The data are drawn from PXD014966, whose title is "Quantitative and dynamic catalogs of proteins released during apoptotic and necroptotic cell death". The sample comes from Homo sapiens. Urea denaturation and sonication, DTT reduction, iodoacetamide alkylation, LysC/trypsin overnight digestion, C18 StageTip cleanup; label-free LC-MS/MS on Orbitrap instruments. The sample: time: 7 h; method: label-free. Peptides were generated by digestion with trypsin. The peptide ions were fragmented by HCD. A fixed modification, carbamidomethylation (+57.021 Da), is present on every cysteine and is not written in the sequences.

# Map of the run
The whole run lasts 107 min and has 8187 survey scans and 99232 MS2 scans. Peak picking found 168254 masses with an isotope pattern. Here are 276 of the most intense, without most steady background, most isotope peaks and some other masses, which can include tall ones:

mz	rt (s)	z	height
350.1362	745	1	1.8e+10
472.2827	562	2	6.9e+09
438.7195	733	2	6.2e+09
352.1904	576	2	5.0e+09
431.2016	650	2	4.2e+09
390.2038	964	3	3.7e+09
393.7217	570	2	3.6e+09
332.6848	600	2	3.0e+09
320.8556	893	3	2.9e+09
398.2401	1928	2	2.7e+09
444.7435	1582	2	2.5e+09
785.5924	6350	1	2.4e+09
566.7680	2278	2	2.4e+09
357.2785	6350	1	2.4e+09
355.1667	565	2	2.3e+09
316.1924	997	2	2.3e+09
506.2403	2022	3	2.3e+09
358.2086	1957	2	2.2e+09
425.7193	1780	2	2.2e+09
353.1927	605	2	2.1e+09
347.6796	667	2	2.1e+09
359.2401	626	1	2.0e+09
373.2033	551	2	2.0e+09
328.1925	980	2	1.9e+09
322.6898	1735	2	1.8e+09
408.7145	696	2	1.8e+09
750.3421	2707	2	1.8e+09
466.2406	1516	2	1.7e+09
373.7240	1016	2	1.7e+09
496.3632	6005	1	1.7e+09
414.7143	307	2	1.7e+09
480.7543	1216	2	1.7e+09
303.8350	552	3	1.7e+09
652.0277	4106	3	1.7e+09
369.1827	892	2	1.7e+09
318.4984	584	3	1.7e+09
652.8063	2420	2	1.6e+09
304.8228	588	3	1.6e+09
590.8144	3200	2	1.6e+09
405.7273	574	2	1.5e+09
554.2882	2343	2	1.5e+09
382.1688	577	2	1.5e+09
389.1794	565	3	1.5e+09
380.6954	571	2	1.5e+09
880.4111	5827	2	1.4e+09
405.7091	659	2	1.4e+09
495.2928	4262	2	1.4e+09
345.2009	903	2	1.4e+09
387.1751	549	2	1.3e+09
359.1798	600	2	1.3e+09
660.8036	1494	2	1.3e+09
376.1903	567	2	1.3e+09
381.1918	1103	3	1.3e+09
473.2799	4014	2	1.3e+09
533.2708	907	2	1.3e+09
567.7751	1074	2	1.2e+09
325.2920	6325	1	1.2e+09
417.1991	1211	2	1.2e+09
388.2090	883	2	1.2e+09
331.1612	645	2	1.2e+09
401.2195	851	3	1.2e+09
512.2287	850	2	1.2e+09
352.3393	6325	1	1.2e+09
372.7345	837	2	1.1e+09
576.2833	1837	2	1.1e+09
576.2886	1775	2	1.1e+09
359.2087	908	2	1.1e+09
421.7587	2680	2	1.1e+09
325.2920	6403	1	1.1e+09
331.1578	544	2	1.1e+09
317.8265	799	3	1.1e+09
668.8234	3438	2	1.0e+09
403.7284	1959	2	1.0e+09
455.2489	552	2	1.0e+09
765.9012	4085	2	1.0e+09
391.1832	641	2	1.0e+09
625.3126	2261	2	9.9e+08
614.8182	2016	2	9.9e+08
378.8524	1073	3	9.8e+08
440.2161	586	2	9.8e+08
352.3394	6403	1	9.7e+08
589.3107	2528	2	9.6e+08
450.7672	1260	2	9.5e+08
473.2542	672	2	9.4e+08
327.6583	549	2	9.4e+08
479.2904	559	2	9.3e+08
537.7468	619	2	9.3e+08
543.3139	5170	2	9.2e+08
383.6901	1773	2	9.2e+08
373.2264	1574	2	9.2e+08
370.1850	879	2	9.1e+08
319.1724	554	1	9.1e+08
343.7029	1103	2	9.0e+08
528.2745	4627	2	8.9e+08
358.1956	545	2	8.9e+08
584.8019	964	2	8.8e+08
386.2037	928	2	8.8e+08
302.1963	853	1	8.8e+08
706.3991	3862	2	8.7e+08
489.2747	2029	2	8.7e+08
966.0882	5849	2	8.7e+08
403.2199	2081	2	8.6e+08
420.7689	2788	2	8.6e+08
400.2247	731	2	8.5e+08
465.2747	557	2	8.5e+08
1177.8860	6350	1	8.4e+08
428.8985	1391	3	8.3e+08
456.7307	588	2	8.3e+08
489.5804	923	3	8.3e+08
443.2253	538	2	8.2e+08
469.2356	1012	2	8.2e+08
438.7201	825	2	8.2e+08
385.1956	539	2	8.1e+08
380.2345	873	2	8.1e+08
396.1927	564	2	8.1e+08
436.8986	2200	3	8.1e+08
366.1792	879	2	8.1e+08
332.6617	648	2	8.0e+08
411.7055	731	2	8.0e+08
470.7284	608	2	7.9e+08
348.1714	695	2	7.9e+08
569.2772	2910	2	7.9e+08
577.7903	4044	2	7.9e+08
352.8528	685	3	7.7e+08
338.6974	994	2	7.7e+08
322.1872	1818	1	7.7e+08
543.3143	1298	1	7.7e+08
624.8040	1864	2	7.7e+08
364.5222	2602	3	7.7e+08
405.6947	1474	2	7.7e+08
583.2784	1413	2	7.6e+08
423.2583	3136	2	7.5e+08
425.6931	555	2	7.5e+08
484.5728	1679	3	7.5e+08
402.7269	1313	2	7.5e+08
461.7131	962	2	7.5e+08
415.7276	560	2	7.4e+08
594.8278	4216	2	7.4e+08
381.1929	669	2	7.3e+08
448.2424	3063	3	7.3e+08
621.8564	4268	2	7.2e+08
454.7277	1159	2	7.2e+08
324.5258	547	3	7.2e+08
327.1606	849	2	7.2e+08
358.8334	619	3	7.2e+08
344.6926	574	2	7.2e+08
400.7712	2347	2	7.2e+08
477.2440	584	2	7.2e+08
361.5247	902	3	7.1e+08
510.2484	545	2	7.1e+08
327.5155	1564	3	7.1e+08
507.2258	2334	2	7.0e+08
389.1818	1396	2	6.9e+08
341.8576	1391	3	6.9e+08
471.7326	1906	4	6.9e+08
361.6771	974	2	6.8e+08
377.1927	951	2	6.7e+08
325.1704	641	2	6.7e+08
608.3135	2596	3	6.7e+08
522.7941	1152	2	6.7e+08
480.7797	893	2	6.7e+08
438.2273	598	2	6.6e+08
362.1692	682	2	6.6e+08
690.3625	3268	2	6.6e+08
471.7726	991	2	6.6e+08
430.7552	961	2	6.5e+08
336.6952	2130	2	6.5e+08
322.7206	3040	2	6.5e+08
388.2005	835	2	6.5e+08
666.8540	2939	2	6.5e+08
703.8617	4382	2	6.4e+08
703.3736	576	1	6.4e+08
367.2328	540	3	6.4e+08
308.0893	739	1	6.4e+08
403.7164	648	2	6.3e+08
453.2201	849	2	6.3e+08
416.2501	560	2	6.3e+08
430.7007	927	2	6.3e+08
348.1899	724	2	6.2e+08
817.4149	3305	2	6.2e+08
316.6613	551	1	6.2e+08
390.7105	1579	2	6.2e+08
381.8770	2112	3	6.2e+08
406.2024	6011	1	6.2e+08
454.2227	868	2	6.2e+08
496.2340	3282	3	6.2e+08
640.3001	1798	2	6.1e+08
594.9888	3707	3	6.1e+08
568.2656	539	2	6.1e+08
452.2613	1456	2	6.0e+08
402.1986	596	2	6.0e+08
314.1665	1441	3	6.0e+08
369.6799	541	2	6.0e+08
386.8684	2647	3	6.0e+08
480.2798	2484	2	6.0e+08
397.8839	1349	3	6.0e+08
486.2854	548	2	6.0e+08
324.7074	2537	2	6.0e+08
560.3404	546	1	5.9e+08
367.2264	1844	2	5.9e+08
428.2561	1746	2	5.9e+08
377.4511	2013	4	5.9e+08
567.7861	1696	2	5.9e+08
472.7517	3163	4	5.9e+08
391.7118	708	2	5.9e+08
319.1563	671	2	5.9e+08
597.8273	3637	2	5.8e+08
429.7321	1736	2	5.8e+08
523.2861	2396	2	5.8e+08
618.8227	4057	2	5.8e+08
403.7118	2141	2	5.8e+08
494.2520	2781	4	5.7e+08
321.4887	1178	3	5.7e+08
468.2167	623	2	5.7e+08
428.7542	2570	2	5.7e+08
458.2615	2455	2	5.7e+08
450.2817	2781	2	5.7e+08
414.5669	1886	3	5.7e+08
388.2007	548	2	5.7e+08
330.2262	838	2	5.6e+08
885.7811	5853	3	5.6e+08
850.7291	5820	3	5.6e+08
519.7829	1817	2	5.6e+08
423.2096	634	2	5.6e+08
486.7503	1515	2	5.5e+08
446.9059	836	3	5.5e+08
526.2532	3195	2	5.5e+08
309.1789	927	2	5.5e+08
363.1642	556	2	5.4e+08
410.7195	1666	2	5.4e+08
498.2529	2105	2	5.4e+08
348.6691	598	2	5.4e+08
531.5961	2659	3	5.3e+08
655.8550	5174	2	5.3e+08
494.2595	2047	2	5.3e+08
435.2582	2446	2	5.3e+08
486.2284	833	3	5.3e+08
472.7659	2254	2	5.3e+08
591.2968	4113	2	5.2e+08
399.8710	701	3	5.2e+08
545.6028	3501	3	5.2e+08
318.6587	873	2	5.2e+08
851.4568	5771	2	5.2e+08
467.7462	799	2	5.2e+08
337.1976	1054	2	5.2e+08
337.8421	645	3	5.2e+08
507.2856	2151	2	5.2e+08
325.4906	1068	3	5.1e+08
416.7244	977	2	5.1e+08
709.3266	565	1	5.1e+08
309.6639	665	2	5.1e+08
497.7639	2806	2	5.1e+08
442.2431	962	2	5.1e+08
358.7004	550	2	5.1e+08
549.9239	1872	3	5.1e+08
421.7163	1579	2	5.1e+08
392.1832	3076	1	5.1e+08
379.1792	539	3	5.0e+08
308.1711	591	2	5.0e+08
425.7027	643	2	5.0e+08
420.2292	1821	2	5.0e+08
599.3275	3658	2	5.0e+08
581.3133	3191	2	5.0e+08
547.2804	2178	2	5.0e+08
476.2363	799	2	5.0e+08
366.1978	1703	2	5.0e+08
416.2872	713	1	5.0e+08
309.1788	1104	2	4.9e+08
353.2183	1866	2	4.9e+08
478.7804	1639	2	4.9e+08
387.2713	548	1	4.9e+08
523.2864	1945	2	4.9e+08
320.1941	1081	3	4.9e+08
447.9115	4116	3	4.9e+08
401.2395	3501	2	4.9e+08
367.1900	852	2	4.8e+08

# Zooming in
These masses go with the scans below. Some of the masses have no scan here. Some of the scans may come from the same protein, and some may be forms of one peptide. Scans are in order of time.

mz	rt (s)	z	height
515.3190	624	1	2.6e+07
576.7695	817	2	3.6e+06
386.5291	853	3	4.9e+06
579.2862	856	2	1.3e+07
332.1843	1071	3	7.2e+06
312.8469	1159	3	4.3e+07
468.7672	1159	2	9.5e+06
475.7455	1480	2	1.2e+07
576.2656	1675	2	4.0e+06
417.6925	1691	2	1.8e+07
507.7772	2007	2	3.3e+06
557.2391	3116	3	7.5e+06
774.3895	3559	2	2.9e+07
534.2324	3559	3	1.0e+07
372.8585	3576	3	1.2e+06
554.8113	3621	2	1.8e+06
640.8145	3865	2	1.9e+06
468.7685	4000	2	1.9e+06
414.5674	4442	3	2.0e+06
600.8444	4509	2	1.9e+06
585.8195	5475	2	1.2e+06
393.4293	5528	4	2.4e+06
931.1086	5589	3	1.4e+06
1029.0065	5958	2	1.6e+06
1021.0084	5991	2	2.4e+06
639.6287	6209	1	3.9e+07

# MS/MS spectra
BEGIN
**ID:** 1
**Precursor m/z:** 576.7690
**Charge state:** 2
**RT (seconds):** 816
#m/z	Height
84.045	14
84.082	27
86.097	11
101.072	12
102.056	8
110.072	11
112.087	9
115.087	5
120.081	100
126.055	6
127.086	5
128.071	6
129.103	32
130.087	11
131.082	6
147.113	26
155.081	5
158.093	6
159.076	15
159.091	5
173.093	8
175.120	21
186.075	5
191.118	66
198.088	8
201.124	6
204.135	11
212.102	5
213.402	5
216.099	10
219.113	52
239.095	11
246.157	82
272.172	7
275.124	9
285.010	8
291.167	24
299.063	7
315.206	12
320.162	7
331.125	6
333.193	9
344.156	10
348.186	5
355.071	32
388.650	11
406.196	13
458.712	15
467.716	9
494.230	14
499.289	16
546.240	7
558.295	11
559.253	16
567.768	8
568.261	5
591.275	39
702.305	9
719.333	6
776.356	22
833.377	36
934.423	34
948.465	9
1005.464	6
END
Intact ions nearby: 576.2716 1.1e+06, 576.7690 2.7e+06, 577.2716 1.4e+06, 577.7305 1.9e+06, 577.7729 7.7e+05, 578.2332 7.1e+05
Peak labels: 147.11 (y1 +K) | 204.14 (y2 +G) | 291.17 (y3 +S) | 406.20 (y4 +D) | 591.28 (y6 +GQ) | 719.33 (y7 +Q) | 776.36 (y8 +G) | 833.38 (y9 +G) | 934.42 (y10 +T) | 467.72 (y10(2+)) | 1005.46 (y11 +A) | 219.11 (b2 +FA) | 320.16 (b3 +T) | 129.10 (y1-H2O) | 130.09 (y1-NH3) | 702.31 (y7-NH3) | 458.71 (y10-H2O(2+)) | 494.23 (y11-H2O(2+)) | 191.12 (a2) | 567.77 (precursor-H2O(2+)) | 568.26 (precursor-NH3(2+)) | 131.08 (internal-TG-CO) | 155.08 (internal-AT-H2O) | 159.08 (internal-TG) | 173.09 (internal-AT) | 198.09 (internal-TGG-H2O) | 216.10 (internal-TGG) | 331.13 (internal-QDS) | 344.16 (internal-TGGQ) | 84.05 (immonium Q-NH3) | 84.08 (immonium K-NH3) | 101.07 (immonium Q) | 120.08 (immonium F)
What it could be:
* FATGGQGQDSGK 99%

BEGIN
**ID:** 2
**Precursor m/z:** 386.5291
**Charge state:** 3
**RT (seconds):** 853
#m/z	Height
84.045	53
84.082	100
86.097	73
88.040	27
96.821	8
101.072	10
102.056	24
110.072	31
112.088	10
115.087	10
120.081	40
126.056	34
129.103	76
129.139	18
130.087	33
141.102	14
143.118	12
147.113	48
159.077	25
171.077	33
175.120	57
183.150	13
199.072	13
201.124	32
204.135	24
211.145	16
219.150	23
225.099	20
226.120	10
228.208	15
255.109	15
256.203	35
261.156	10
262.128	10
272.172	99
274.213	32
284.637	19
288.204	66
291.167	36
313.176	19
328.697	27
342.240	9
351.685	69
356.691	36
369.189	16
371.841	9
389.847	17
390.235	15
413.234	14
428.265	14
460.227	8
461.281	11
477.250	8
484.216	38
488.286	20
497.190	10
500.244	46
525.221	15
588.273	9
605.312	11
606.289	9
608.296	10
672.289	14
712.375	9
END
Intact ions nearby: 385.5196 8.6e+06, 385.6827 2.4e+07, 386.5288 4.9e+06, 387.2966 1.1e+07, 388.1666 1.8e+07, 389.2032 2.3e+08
Peak labels: 147.11 (y1 +K) | 204.14 (y2 +G) | 291.17 (y3 +S) | 390.24 (y4 +V) | 497.19 (b5) | 129.10 (y1-H2O) | 130.09 (y1-NH3) | 262.13 (b3-H2O) | 115.09 (a2) | 84.08 (immonium K-NH3) | 110.07 (immonium H)
What it could be:
* AAHGCVTAVSGK 90%

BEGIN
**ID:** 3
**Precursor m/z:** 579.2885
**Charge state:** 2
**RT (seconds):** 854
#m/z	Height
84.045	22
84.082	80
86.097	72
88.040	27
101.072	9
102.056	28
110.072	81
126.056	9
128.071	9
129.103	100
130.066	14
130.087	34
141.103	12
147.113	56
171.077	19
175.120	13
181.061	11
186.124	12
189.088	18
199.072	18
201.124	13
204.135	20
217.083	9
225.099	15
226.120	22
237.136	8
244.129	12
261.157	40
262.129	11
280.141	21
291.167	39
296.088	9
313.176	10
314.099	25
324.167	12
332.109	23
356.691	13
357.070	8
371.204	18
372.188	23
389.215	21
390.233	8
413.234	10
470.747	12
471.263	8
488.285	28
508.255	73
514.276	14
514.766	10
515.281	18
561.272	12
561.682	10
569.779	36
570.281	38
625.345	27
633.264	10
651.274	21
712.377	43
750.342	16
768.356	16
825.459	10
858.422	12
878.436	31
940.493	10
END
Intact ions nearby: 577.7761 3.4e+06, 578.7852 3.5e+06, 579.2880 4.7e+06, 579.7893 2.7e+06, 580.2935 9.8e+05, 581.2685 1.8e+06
The same neutral mass as scan 2, at another charge and at about the same time. The peaks in common include that scan's y1, y2, y3 and y4.
Peak labels: 147.11 (y1 +K) | 204.14 (y2 +G) | 291.17 (y3 +S) | 390.23 (y4 +V) | 878.44 (y9) | 508.26 (y10(2+) +H) | 280.14 (b3 +AAH) | 768.36 (b8) | 129.10 (y1-H2O) | 130.09 (y1-NH3) | 186.12 (y2-H2O) | 262.13 (b3-H2O) | 750.34 (b8-H2O) | 570.28 (precursor-H2O(2+)) | 226.12 (internal-VSG-H2O) | 244.13 (internal-VSG) | 84.08 (immonium K-NH3) | 110.07 (immonium H)
What it could be:
* AAHGCVTAVSGK 95%
Apparently also in the isolation window: ESDLSHVQNK/2 at m/z 578.78, with 217.08 (b2) | 261.16 (y2) | 332.11 (b3) | 389.22 (y3) | 488.29 (y4) | 625.35 (y5) | 712.38 (y6) | 825.46 (y7) | 940.49 (y8)

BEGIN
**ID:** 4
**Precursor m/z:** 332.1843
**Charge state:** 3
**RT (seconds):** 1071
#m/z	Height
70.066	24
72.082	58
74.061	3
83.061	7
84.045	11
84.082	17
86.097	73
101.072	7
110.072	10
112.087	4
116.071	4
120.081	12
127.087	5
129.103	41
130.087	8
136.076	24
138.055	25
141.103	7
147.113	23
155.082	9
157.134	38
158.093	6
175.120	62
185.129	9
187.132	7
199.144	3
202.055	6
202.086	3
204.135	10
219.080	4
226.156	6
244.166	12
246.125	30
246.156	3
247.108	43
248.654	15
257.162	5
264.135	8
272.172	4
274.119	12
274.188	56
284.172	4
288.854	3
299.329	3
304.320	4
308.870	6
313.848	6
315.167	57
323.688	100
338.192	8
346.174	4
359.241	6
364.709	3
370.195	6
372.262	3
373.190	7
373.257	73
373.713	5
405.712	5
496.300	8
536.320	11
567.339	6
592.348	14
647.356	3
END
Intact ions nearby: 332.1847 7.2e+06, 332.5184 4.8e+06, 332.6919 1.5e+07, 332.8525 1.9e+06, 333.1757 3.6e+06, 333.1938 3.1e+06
Peak labels: 147.11 (y1 +K) | 74.06 (y1(2+)) | 244.17 (y2 +P) | 372.26 (y3 +K) | 592.35 (y5 +GY) | 370.20 (y6(2+) +M(ox)) | 405.71 (y7(2+) +A) | 185.13 (b2 +AL) | 129.10 (y1-H2O) | 130.09 (y1-NH3) | 226.16 (y2-H2O) | 373.71 (y7-CH4SO(2+)) | 157.13 (a2) | 70.07 (immonium P) | 84.08 (immonium K-NH3) | 86.10 (immonium L/I) | 136.08 (immonium Y)
What it could be:
* ALAM(ox)GYKPK 99%

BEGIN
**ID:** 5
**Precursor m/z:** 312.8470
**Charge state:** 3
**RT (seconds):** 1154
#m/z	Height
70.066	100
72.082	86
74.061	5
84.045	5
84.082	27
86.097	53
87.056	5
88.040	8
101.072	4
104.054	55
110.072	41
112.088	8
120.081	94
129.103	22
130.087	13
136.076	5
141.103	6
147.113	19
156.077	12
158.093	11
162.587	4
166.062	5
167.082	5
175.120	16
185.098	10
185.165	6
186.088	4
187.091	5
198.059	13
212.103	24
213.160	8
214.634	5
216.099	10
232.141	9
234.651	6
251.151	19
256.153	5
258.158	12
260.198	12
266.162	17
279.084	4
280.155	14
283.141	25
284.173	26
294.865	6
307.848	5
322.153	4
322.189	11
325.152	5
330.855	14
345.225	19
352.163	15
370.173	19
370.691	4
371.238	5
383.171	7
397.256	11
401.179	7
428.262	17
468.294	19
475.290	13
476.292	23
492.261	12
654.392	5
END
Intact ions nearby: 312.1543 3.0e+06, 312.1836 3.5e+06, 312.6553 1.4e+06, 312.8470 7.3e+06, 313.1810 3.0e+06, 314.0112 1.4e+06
Peak labels: 147.11 (y1 +K) | 74.06 (y1(2+)) | 284.17 (y2 +H) | 397.26 (y3 +L) | 468.29 (y4 +A) | 234.65 (y4(2+)) | 654.39 (y6 +SV) | 212.10 (b2 +PN) | 283.14 (b3 +A) | 370.17 (b4 +S) | 129.10 (y1-H2O) | 130.09 (y1-NH3) | 266.16 (y2-H2O) | 352.16 (b4-H2O) | 158.09 (internal-NA-CO) | 186.09 (internal-NA) | 251.15 (internal-LH) | 322.19 (internal-ALH) | 70.07 (immonium P) | 72.08 (immonium V) | 84.08 (immonium K-NH3) | 86.10 (immonium L/I) | 87.06 (immonium N) | 110.07 (immonium H)
What it could be:
* PNASVALHK 99%

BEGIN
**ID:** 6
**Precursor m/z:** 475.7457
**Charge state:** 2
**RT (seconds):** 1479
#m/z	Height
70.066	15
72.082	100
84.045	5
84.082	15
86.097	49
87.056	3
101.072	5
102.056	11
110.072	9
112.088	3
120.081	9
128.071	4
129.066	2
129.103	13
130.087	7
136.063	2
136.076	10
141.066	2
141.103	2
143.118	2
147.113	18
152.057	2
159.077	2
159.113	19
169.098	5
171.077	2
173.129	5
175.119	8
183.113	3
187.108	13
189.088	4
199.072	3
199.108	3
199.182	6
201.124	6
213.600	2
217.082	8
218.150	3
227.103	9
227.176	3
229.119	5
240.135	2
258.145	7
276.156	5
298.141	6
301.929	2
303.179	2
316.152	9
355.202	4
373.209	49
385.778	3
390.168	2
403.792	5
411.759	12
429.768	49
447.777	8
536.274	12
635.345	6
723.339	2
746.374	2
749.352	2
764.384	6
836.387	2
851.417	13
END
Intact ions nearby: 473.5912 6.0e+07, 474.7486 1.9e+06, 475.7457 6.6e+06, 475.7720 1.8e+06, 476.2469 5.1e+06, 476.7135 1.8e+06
Peak labels: 147.11 (y1 +K) | 276.16 (y2 +E) | 373.21 (y3 +P) | 536.27 (y4 +Y) | 635.35 (y5 +V) | 764.38 (y6 +E) | 851.42 (y7 +S) | 187.11 (b2 +VS) | 316.15 (b3 +E) | 129.10 (y1-H2O) | 130.09 (y1-NH3) | 258.15 (y2-H2O) | 355.20 (y3-H2O) | 746.37 (y6-H2O) | 169.10 (b2-H2O) | 298.14 (b3-H2O) | 159.11 (a2) | 189.09 (internal-SE-CO) | 199.07 (internal-SE-H2O) | 199.11 (internal-PE-CO) | 201.12 (internal-EV-CO) | 217.08 (internal-SE) | 227.10 (internal-PE) | 229.12 (internal-EV) | 390.17 (internal-YPE) | 70.07 (immonium P) | 72.08 (immonium V) | 84.05 (immonium E-H2O) | 84.08 (immonium K-NH3) | 102.06 (immonium E) | 136.08 (immonium Y)
What it could be:
* VSEVYPEK 99%

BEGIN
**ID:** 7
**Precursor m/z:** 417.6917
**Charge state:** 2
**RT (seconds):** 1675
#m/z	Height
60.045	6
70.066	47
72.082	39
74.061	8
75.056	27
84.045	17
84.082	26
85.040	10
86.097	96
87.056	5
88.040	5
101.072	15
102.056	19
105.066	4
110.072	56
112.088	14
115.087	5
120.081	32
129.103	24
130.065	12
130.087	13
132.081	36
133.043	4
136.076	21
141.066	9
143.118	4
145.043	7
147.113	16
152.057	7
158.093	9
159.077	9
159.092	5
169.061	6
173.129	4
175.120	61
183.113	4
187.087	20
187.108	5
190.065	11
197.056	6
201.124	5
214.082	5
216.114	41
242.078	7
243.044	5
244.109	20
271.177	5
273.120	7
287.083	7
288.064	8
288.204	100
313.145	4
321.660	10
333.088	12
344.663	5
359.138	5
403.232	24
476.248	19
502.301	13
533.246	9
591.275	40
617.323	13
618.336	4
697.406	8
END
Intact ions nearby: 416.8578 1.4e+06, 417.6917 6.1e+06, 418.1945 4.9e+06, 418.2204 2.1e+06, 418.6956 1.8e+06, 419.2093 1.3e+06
Peak labels: 175.12 (y1 +R) | 476.25 (y4 +SVD) | 591.28 (y5 +D) | 244.11 (b2 +GW) | 359.14 (b3 +D) | 158.09 (y1-NH3) | 273.12 (y2-NH3) | 216.11 (a2) | 60.05 (immonium S) | 72.08 (immonium V) | 88.04 (immonium D) | 112.09 (immonium R-NH3) | 159.09 (immonium W)
What it could be:
* GWDSVDR 85%

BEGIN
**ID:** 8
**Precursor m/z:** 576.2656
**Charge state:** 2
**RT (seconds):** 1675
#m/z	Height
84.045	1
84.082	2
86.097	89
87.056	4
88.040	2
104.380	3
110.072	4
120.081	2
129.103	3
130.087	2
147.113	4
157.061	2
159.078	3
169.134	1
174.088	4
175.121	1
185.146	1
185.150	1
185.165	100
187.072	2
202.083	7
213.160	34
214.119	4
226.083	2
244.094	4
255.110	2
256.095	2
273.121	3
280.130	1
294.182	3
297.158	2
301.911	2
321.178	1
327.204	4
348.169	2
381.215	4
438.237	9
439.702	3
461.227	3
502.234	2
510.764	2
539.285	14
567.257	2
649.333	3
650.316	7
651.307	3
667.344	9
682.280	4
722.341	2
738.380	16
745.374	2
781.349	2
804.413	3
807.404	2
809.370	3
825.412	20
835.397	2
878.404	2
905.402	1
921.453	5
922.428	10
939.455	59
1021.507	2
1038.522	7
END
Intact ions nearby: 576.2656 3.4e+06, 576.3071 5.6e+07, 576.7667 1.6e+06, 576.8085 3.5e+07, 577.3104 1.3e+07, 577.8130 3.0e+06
Peak labels: 147.11 (y1 +K) | 651.31 (y5) | 722.34 (y6 +A) | 809.37 (y7 +S) | 244.09 (b2 +EN) | 129.10 (y1-H2O) | 130.09 (y1-NH3) | 745.37 (y7-CH4SO) | 226.08 (b2-H2O) | 567.26 (precursor-H2O(2+)) | 84.05 (immonium E-H2O) | 84.08 (immonium K-NH3) | 86.10 (immonium L/I) | 87.06 (immonium N) | 88.04 (immonium D)
What it could be:
* ENVSALDM(ox)EK 99%
Apparently also in the isolation window: IVNSAQTGSFK/2 at m/z 576.31, with 213.16 (b2) | 294.18 (y2) | 327.20 (b3) | 381.22 (y3) | 438.24 (y4) | 539.29 (y5) | 667.34 (y6) | 738.38 (y7) | 825.41 (y8) | 939.46 (y9) | 1038.52 (y10)

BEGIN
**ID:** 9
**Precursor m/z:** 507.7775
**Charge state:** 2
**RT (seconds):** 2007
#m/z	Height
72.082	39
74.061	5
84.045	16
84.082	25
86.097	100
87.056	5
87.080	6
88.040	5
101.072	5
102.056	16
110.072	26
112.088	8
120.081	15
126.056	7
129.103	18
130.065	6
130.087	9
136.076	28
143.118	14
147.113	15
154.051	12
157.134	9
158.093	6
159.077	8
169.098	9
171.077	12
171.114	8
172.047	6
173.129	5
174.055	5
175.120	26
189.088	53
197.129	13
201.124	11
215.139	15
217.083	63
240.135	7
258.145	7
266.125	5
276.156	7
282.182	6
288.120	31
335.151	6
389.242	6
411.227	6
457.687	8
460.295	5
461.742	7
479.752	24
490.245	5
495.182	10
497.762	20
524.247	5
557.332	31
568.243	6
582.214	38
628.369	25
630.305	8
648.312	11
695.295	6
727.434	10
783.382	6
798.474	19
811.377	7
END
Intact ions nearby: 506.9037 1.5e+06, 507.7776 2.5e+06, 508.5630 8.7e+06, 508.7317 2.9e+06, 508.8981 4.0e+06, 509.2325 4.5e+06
Peak labels: 147.11 (y1 +K) | 276.16 (y2 +E) | 389.24 (y3 +I) | 557.33 (y5 +PA) | 628.37 (y6 +A) | 727.43 (y7 +V) | 798.47 (y8 +A) | 217.08 (b2 +SE) | 288.12 (b3 +A) | 129.10 (y1-H2O) | 130.09 (y1-NH3) | 258.15 (y2-H2O) | 189.09 (a2) | 143.12 (internal-AV-CO) | 169.10 (internal-AP) | 171.11 (internal-AV) | 240.14 (internal-APA) | 282.18 (internal-PAI) | 411.23 (internal-PAIE) | 72.08 (immonium V) | 84.05 (immonium E-H2O) | 84.08 (immonium K-NH3) | 86.10 (immonium L/I) | 102.06 (immonium E)
What it could be:
* SEAVAPAIEK 99%

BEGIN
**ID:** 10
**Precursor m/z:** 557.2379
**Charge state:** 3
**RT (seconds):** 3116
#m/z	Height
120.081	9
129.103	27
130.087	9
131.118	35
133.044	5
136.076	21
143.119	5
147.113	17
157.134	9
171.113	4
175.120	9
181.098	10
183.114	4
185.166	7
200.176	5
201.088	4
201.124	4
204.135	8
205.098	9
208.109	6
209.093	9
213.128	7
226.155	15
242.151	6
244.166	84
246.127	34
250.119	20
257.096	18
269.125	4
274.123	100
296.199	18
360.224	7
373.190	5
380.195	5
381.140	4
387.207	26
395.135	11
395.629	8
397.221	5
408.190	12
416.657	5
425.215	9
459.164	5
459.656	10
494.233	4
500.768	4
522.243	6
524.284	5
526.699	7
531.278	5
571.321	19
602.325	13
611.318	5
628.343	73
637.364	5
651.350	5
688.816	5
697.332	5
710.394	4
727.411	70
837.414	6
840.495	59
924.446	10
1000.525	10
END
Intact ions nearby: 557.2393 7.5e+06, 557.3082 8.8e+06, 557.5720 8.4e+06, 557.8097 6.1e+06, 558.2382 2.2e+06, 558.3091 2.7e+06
Peak labels: none
What it could be: none found
Seems to contain ions of: ICIVGPNGVGK/2 at m/z 557.31, with 147.11 (y1) | 204.14 (y2) | 274.12 (b2) | 360.22 (y4) | 387.21 (b3) | 571.32 (y6) | 628.34 (y7) | 727.41 (y8) | 840.50 (y9) | 1000.53 (y10)

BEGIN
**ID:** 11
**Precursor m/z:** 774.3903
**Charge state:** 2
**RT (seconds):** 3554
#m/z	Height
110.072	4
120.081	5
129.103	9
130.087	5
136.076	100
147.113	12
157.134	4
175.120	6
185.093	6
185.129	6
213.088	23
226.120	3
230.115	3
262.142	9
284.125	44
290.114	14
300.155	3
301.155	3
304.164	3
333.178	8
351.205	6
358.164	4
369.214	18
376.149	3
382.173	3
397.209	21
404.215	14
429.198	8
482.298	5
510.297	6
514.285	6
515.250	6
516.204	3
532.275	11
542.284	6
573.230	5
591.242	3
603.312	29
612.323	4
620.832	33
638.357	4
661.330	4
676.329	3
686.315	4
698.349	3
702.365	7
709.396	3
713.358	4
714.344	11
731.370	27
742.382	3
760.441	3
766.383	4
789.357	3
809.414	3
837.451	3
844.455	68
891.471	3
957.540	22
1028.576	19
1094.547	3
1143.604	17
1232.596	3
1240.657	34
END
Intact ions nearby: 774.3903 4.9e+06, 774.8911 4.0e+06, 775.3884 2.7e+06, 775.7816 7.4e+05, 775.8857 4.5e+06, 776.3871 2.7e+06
Peak labels: 147.11 (y1 +K) | 262.14 (y2 +D) | 333.18 (y3 +A) | 404.22 (y4 +A) | 532.28 (y5 +Q) | 603.31 (y6 +A) | 731.37 (y7 +Q) | 844.46 (y8 +L) | 957.54 (y9 +I) | 1028.58 (y10 +A) | 1143.60 (y11 +D) | 1240.66 (y12 +P) | 620.83 (y12(2+)) | 702.37 (y13(2+) +Y) | 591.24 (b6) | 129.10 (y1-H2O) | 130.09 (y1-NH3) | 515.25 (y5-NH3) | 713.36 (y7-H2O) | 714.34 (y7-NH3) | 612.32 (y12-NH3(2+)) | 290.11 (b3-H2O) | 573.23 (b6-H2O) | 686.32 (b7-H2O) | 157.13 (internal-AI-CO) | 185.09 (internal-PD-CO) | 185.13 (internal-AI) | 213.09 (internal-PD) | 284.13 (internal-PDA) | 300.16 (internal-DAI) | 376.15 (internal-YPD) | 397.21 (internal-PDAI) | 510.30 (internal-PDAIL) | 638.36 (internal-PDAILQ) | 136.08 (immonium Y)
What it could be:
* GSYPDAILQAQAADK 99%

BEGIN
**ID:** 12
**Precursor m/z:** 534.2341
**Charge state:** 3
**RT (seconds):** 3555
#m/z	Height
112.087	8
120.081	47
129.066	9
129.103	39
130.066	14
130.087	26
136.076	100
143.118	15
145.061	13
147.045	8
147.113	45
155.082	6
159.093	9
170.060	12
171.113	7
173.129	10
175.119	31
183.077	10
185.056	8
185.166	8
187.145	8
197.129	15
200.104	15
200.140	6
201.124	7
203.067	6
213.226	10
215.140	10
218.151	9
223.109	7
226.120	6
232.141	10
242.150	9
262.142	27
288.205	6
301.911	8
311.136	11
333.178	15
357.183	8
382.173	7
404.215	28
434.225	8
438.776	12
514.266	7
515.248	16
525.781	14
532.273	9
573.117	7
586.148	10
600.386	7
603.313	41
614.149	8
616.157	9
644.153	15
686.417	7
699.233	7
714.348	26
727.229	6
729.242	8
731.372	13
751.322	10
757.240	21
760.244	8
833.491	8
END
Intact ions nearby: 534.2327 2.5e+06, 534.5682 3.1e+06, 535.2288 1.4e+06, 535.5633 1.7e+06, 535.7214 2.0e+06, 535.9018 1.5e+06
Relative to scan 11, this peptide measures about 52.91 Da heavier. The peaks in common include scan 11's y1, y2, y3, y4, y5, y6 and y7. Shifted by that mass: that scan's b6 to 644.15.
Peak labels: 147.11 (y1 +K) | 262.14 (y2 +D) | 333.18 (y3 +A) | 404.22 (y4 +A) | 532.27 (y5 +Q) | 603.31 (y6 +A) | 731.37 (y7 +Q) | 145.06 (b2 +GS) | 573.12 (b5 +YPD(fe)) | 644.15 (b6 +A) | 757.24 (b7 +I) | 129.10 (y1-H2O) | 130.09 (y1-NH3) | 514.27 (y5-H2O) | 515.25 (y5-NH3) | 714.35 (y7-NH3) | 357.18 (y7-H2O(2+)) | 616.16 (a6) | 729.24 (a7) | 200.10 (internal-QA) | 242.15 (internal-LQ) | 136.08 (immonium Y)
What it could be:
* GSYPDAILQAQAADK with an iron(III) ion in place of three protons (+52.911 Da) (unlocalised) 90%

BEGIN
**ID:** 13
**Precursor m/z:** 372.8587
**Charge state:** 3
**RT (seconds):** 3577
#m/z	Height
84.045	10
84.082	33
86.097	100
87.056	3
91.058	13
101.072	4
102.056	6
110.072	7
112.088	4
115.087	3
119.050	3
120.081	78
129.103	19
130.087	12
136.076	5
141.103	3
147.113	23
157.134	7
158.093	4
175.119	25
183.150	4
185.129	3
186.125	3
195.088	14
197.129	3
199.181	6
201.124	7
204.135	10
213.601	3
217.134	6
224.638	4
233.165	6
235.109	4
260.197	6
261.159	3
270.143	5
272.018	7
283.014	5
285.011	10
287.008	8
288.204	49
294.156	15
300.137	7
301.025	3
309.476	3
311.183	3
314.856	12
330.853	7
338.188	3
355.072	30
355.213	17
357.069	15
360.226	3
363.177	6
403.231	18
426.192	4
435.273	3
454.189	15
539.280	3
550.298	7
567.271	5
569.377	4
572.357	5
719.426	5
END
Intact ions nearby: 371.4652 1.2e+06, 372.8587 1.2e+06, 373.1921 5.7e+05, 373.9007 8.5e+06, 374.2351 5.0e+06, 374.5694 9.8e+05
Peak labels: 175.12 (y1 +R) | 288.20 (y2 +I) | 403.23 (y3 +D) | 550.30 (y4 +F) | 195.09 (b2 +GH) | 294.16 (b3 +V) | 454.19 (b4 +C) | 567.27 (b5 +I) | 158.09 (y1-NH3) | 426.19 (a4) | 539.28 (a5) | 233.17 (internal-IF-CO) | 261.16 (internal-IF) | 86.10 (immonium L/I) | 110.07 (immonium H) | 112.09 (immonium R-NH3) | 120.08 (immonium F)
What it could be:
* GHVCIFDIR 99%

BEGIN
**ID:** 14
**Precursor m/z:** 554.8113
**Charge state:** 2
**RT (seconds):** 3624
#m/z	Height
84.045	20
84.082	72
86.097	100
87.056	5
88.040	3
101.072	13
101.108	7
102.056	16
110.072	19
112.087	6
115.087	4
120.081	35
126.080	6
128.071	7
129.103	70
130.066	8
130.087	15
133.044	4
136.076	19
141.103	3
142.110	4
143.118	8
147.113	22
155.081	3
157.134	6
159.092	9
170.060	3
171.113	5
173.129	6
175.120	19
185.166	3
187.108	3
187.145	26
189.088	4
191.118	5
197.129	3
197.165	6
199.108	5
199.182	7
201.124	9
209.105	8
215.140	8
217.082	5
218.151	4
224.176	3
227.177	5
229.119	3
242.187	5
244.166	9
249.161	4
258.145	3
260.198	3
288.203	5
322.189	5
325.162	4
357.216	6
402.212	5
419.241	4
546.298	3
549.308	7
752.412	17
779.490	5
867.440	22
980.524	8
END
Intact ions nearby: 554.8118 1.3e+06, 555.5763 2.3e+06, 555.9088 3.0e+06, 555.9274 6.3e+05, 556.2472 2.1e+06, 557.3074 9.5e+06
Peak labels: 175.12 (y1 +R) | 322.19 (y2 +F) | 419.24 (y3 +P) | 752.41 (y6 +GLY) | 867.44 (y7 +N(deam)) | 980.52 (y8 +L) | 242.19 (b2 +KL) | 357.22 (b3 +N(deam)) | 402.21 (y3-NH3) | 224.18 (b2-H2O) | 199.11 (b4-NH3(2+)) | 101.11 (a1) | 546.30 (precursor-NH3(2+)) | 84.08 (immonium K-NH3) | 86.10 (immonium L/I) | 112.09 (immonium R-NH3) | 120.08 (immonium F) | 136.08 (immonium Y)
What it could be:
* KLN(deam)GLYPFR 99%

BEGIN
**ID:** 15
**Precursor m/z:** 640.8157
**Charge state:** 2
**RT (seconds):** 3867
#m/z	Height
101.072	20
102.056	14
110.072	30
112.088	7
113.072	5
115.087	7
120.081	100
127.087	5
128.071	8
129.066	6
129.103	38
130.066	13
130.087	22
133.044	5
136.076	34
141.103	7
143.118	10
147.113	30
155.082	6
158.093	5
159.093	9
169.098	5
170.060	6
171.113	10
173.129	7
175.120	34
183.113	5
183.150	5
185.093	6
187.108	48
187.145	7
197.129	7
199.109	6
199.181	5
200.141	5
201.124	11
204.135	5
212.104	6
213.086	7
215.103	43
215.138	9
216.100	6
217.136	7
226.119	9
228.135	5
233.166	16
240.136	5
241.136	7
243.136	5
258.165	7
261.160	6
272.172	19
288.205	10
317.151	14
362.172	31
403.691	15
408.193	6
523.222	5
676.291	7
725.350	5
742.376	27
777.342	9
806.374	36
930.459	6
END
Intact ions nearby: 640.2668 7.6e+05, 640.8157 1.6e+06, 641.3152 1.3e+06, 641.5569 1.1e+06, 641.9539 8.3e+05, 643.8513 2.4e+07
Peak labels: 147.11 (y1 +K) | 408.19 (y3 +NM(ox)) | 523.22 (y4 +D) | 806.37 (y7 +PSV) | 403.69 (y7(2+)) | 215.10 (b2 +DV) | 362.17 (b3 +F) | 129.10 (y1-H2O) | 130.09 (y1-NH3) | 742.38 (y7-CH4SO) | 187.11 (a2) | 120.08 (immonium F)
What it could be:
* DVFLPSVDNM(ox)K 99%

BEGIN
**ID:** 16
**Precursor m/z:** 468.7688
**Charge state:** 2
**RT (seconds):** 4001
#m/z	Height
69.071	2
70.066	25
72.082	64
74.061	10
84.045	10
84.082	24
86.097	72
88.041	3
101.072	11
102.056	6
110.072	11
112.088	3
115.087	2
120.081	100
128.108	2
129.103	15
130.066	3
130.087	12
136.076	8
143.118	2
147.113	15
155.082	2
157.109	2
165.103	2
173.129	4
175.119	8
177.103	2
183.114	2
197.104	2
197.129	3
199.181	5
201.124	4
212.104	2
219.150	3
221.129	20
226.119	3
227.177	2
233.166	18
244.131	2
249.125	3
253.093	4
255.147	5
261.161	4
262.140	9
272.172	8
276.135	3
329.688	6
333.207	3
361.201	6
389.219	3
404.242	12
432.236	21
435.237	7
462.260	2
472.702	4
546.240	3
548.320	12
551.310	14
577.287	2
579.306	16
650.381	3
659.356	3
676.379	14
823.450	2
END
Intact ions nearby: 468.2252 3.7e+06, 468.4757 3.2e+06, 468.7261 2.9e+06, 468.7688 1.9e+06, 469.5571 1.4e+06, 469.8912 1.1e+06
Peak labels: 175.12 (y1 +R) | 272.17 (y2 +P) | 435.24 (y3 +Y) | 548.32 (y4 +L) | 676.38 (y5 +Q) | 823.45 (y6 +F) | 261.16 (b2 +LF) | 389.22 (b3 +Q) | 157.11 (y1-H2O) | 255.15 (y2-NH3) | 659.36 (y5-NH3) | 233.17 (a2) | 276.14 (internal-FQ) | 70.07 (immonium P) | 84.05 (immonium Q-NH3) | 86.10 (immonium L/I) | 101.07 (immonium Q) | 112.09 (immonium R-NH3) | 120.08 (immonium F) | 136.08 (immonium Y)
What it could be:
* LFQLYPR 98%

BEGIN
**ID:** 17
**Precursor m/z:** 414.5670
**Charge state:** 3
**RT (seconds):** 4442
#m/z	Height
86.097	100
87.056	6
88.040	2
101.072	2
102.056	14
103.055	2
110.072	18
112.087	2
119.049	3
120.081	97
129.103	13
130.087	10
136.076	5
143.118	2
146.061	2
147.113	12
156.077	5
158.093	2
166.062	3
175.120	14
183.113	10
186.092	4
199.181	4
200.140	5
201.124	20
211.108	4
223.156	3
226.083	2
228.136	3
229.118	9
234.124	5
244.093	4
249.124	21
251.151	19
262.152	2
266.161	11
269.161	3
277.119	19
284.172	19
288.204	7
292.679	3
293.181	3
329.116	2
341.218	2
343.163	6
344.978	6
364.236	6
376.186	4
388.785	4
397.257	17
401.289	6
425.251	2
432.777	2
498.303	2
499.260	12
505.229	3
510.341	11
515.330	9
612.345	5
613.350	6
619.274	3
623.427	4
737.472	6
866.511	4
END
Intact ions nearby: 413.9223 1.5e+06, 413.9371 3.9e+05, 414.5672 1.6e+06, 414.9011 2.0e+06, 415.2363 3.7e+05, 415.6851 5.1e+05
Peak labels: 147.11 (y1 +K) | 284.17 (y2 +H) | 397.26 (y3 +L) | 510.34 (y4 +I) | 623.43 (y5 +L) | 737.47 (y6 +N) | 866.51 (y7 +E) | 277.12 (b2 +FE) | 376.19 (b3 +V) | 505.23 (b4 +E) | 619.27 (b5 +N) | 129.10 (y1-H2O) | 130.09 (y1-NH3) | 266.16 (y2-H2O) | 425.25 (y7-NH3(2+)) | 249.12 (a2) | 200.14 (internal-NL-CO) | 201.12 (internal-EV-CO) | 211.11 (internal-EV-H2O) | 223.16 (internal-LH-CO) | 226.08 (internal-EN-H2O) | 228.14 (internal-NL) | 229.12 (internal-EV) | 244.09 (internal-EN) | 251.15 (internal-LH) | 341.22 (internal-NLI) | 343.16 (internal-VEN) | 364.24 (internal-ILH) | 86.10 (immonium L/I) | 87.06 (immonium N) | 102.06 (immonium E) | 110.07 (immonium H) | 120.08 (immonium F)
What it could be:
* FEVENLILHK 99%
Apparently also in the isolation window: LRNDLLNIIR/3 at m/z 413.92, with 175.12 (y1) | 288.20 (y2) | 401.29 (y3) | 499.26 (b4) | 515.33 (y4) | 612.35 (b5)

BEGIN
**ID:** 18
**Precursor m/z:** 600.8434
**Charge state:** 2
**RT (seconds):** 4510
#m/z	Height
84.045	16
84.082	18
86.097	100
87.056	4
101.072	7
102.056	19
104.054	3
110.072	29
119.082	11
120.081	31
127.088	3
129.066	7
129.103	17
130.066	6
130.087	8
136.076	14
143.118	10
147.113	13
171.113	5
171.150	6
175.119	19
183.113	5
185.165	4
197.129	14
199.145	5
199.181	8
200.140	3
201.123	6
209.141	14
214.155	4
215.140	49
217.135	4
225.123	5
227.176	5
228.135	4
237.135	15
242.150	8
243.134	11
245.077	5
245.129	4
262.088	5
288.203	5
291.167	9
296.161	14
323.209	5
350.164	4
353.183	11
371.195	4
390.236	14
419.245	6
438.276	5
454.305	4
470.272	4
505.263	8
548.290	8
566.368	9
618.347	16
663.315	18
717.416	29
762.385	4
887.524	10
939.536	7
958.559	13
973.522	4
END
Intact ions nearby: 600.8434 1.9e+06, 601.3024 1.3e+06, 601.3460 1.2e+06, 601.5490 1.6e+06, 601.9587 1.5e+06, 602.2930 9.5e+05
Peak labels: 147.11 (y1 +K) | 291.17 (y3 +GS) | 390.24 (y4 +V) | 505.26 (y5 +D) | 618.35 (y6 +L) | 717.42 (y7 +V) | 887.52 (y9 +GI) | 958.56 (y10 +A) | 243.13 (b2 +EI) | 371.20 (b4 +AG) | 129.10 (y1-H2O) | 130.09 (y1-NH3) | 225.12 (b2-H2O) | 296.16 (b3-H2O) | 353.18 (b4-H2O) | 102.06 (a1) | 215.14 (a2) | 101.07 (internal-AG-CO) | 129.07 (internal-AG) | 143.12 (internal-GI-CO) | 171.11 (internal-GI) | 242.15 (internal-IAG) | 84.05 (immonium E-H2O) | 84.08 (immonium K-NH3) | 86.10 (immonium L/I)
What it could be:
* EIAGIVLDVGSK 99%

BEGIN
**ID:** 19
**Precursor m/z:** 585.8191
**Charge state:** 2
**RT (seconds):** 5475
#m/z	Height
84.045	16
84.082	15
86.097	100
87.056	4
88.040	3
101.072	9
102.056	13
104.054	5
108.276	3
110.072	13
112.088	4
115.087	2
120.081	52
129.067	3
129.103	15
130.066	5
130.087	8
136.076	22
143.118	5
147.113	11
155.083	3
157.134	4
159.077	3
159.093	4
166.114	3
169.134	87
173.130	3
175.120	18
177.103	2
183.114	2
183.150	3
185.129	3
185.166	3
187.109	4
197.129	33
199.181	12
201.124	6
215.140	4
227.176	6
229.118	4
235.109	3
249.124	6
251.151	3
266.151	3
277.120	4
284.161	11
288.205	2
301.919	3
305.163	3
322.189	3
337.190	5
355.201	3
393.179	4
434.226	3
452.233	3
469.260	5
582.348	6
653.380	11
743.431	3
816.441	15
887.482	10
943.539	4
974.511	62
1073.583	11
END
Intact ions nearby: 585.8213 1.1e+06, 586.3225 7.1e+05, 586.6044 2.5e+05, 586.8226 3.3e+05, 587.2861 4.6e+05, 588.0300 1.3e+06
Peak labels: 175.12 (y1 +R) | 322.19 (y2 +F) | 469.26 (y3 +F) | 582.35 (y4 +L) | 653.38 (y5 +A) | 816.44 (y6 +Y) | 887.48 (y7 +A) | 974.51 (y8 +S) | 1073.58 (y9 +V) | 197.13 (b2 +PV) | 284.16 (b3 +S) | 355.20 (b4 +A) | 305.16 (y2-NH3) | 452.23 (y3-NH3) | 266.15 (b3-H2O) | 337.19 (b4-H2O) | 169.13 (a2) | 157.13 (internal-AL-CO) | 159.08 (internal-SA) | 185.13 (internal-AL) | 187.11 (internal-VS) | 235.11 (internal-AY) | 393.18 (internal-SAYA) | 86.10 (immonium L/I) | 112.09 (immonium R-NH3) | 120.08 (immonium F) | 136.08 (immonium Y)
What it could be:
* PVSAYALFFR 99%

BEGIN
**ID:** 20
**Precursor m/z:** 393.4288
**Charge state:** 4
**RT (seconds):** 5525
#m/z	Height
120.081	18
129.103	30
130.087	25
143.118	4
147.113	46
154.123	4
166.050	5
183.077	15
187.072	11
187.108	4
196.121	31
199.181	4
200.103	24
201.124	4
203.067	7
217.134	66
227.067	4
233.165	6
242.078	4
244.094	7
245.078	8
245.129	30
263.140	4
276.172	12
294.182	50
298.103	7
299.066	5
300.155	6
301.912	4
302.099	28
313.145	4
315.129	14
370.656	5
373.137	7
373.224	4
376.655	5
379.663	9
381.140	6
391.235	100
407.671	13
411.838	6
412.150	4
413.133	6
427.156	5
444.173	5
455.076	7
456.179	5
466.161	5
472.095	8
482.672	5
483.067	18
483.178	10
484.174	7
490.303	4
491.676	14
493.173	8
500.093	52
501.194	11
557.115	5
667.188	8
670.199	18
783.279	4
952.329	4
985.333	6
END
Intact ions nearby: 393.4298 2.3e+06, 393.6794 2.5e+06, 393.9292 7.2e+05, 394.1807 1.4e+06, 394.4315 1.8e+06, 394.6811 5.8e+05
Peak labels: none
What it could be: none found

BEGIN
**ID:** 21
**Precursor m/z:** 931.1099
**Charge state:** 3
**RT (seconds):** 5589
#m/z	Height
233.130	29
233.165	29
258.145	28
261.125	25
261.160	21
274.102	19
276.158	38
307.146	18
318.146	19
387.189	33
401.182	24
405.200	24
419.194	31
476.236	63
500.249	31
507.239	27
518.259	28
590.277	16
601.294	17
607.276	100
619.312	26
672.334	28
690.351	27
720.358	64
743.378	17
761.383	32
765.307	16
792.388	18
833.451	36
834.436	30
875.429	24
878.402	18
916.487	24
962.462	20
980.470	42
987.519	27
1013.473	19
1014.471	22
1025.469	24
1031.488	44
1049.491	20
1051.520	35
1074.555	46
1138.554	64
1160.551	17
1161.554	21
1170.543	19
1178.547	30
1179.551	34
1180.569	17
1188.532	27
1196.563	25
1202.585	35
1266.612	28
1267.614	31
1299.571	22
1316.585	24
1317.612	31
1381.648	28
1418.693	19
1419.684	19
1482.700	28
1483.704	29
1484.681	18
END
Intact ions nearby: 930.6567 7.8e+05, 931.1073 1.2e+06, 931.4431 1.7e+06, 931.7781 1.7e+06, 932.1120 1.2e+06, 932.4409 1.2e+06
Peak labels: 276.16 (y2 +EK) | 405.20 (y3 +E) | 476.24 (y4 +A) | 607.28 (y5 +M) | 720.36 (y6 +I) | 833.45 (y7 +L) | 980.47 (y8 +M(ox)) | 1051.52 (y9 +A) | 1138.55 (y10 +S) | 1266.61 (y12 +GA) | 1381.65 (y13 +D) | 1482.70 (y14 +T) | 261.13 (b2 +PY) | 318.15 (b3 +G) | 419.19 (b4 +T) | 518.26 (b5 +V) | 619.31 (b6 +T) | 690.35 (b7 +A) | 761.38 (b8 +A) | 875.43 (b9 +N) | 962.46 (b10 +S) | 1049.49 (b11 +S) | 1196.56 (b12 +F) | 258.15 (y2-H2O) | 387.19 (y3-H2O) | 916.49 (y8-CH4SO) | 987.52 (y9-CH4SO) | 1074.56 (y10-CH4SO) | 1418.69 (y14-CH4SO) | 401.18 (b4-H2O) | 500.25 (b5-H2O) | 601.29 (b6-H2O) | 672.33 (b7-H2O) | 743.38 (b8-H2O) | 1031.49 (b11-H2O) | 1178.55 (b12-H2O) | 1179.55 (b12-NH3) | 233.13 (a2) | 233.17 (internal-FL-CO) | 261.16 (internal-FL) | 274.10 (internal-TDG) | 1267.61 (y12+i) | 1419.68 (y14-CH4SO+i) | 1483.70 (y14+i)
What it could be:
* PYGTVTAANSSFLTDGASAM(ox)LIMAEEK 99%

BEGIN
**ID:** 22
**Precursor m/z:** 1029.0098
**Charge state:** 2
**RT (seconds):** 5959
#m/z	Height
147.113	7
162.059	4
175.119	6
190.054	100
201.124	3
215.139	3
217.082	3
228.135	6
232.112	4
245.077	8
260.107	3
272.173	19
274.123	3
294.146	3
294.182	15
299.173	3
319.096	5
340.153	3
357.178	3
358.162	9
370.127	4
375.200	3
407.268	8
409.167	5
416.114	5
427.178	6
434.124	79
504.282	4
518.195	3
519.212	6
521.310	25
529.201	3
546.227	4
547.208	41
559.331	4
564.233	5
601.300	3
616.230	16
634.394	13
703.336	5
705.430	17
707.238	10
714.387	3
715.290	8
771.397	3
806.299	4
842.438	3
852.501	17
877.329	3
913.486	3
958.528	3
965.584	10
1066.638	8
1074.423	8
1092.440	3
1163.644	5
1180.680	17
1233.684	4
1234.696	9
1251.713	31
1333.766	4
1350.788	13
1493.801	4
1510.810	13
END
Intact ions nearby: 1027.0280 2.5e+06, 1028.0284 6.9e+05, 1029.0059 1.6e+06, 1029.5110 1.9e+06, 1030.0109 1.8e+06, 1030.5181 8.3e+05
Peak labels: 147.11 (y1 +K) | 294.18 (y2 +F) | 407.27 (y3 +L) | 521.31 (y4 +N) | 634.39 (y5 +L) | 705.43 (y6 +A) | 852.50 (y7 +F) | 965.58 (y8 +L) | 1066.64 (y9 +T) | 1180.68 (y10 +N) | 1251.71 (y11 +A) | 1350.79 (y12 +V) | 1510.81 (y13 +C) | 190.05 (b1 +(ac)-M(ox)) | 319.10 (b2 +E) | 434.12 (b3 +D) | 547.21 (b4 +L) | 707.24 (b5 +C) | 806.30 (b6 +V) | 1092.44 (b9 +ANT) | 504.28 (y4-NH3) | 1163.64 (y10-NH3) | 1234.70 (y11-NH3) | 1333.77 (y12-NH3) | 1493.80 (y13-NH3) | 370.13 (b3-CH4SO) | 416.11 (b3-H2O) | 529.20 (b4-H2O) | 1074.42 (b9-H2O) | 162.06 (a1) | 519.21 (a4) | 215.14 (internal-TL) | 217.08 (internal-ED-CO) | 228.14 (internal-LN) | 232.11 (internal-CV-CO) | 245.08 (internal-ED) | 260.11 (internal-CV) | 274.12 (internal-LC) | 299.17 (internal-ALN) | 340.15 (internal-EDL-H2O) | 358.16 (internal-EDL) | 518.20 (internal-EDLC)
What it could be:
* (ac)-M(ox)EDLCVANTLFALNLFK 99%

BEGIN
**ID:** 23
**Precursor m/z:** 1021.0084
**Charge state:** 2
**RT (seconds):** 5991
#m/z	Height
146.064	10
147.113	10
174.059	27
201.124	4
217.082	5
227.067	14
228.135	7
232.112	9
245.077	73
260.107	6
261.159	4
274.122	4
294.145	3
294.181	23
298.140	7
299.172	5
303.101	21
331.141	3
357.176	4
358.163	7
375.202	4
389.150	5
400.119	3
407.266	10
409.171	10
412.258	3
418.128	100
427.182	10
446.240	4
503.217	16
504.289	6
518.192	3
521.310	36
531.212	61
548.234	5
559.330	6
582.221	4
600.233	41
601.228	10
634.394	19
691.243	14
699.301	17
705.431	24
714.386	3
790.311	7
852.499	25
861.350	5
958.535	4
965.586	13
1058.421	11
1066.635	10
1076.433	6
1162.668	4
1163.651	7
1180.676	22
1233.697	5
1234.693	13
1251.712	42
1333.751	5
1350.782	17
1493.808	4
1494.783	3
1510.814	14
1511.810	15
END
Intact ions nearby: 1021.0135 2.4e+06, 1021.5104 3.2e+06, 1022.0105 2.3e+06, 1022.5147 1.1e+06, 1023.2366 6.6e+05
Compared with scan 22, the neutral mass is about 16.00 Da lighter. The peaks in common include that scan's y6, y7, y8, y9, y10, y11, y12 and y13. Moved by the same mass: scan 22's b2 to 303.10, b3 to 418.13, b4 to 531.21, b5 to 691.24, b6 to 790.31.
Peak labels: 147.11 (y1 +K) | 294.18 (y2 +F) | 407.27 (y3 +L) | 521.31 (y4 +N) | 634.39 (y5 +L) | 705.43 (y6 +A) | 852.50 (y7 +F) | 965.59 (y8 +L) | 1066.64 (y9 +T) | 1180.68 (y10 +N) | 1251.71 (y11 +A) | 1350.78 (y12 +V) | 1510.81 (y13 +C) | 174.06 (b1 +(ac)-M) | 303.10 (b2 +E) | 418.13 (b3 +D) | 531.21 (b4 +L) | 691.24 (b5 +C) | 790.31 (b6 +V) | 861.35 (b7 +A) | 1076.43 (b9 +NT) | 1162.67 (y10-H2O) | 1163.65 (y10-NH3) | 1233.70 (y11-H2O) | 1234.69 (y11-NH3) | 1333.75 (y12-NH3) | 400.12 (b3-H2O) | 1058.42 (b9-H2O) | 146.06 (a1) | 503.22 (a4) | 217.08 (internal-ED-CO) | 227.07 (internal-ED-H2O) | 228.14 (internal-LN) | 232.11 (internal-CV-CO) | 245.08 (internal-ED) | 260.11 (internal-CV) | 261.16 (internal-LF) | 274.12 (internal-LC) | 299.17 (internal-ALN) | 358.16 (internal-EDL) | 375.20 (internal-NLF) | 389.15 (internal-DLC) | 412.26 (internal-ALNL) | 446.24 (internal-FALN) | 518.19 (internal-EDLC) | 1511.81 (y13+i)
What it could be:
* (ac)-MEDLCVANTLFALNLFK 99%

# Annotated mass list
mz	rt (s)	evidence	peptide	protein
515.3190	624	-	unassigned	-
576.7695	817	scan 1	FATGGQGQDSGK	HIRA
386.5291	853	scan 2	AAHGCVTAVSGK	TACC1
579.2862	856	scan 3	AAHGCVTAVSGK	TACC1
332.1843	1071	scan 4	ALAM(ox)GYKPK	HADHB
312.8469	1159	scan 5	PNASVALHK	PSMC4
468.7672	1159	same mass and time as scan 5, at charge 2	PNASVALHK	PSMC4
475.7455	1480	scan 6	VSEVYPEK	SLC2A5
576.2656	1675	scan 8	ENVSALDM(ox)EK	PNN
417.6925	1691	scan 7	GWDSVDR	SLC2A5
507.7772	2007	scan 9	SEAVAPAIEK	MRPL41
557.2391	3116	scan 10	unassigned	-
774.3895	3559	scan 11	GSYPDAILQAQAADK	SERPINB2
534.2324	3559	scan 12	GSYPDAILQAQAADK with an iron(III) ion in place of three protons (+52.911 Da); the site is not settled	SERPINB2
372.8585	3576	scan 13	GHVCIFDIR	DMXL2
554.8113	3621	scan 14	KLN(deam)GLYPFR	SERPINB2
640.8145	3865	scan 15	DVFLPSVDNM(ox)K	LMAN2L
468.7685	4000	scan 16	LFQLYPR	MRPL41
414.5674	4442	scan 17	FEVENLILHK	PLAU
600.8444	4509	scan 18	EIAGIVLDVGSK	CRYZL1
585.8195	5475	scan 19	PVSAYALFFR	TOX (or a close relative)
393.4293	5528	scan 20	unassigned	-
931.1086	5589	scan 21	PYGTVTAANSSFLTDGASAM(ox)LIMAEEK	HADHB
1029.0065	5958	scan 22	(ac)-M(ox)EDLCVANTLFALNLFK	SERPINB2
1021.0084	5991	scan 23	(ac)-MEDLCVANTLFALNLFK	SERPINB2
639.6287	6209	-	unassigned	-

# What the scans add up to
- Scans 4 and 21: 2 peptides of Trifunctional enzyme subunit beta, mitochondrial (HADHB, P55084). These scans cover residues 299-334 of its 474 residues.
- Scans 6 and 7: 2 peptides of Solute carrier family 2, facilitated glucose transporter member 5 (SLC2A5, P22732). These scans cover residues 239-245 and 481-488 of its 501 residues.
- Scans 9 and 16: 2 peptides of Large ribosomal subunit protein mL41 (MRPL41, Q8IXM3). These scans cover residues 93-102 and 127-133 of its 137 residues.
- Scans 11, 12, 14, 22 and 23: 3 peptides of Plasminogen activator inhibitor 2 (SERPINB2, P05120). These scans cover residues 1-17, 88-102 and 215-223 of its 415 residues.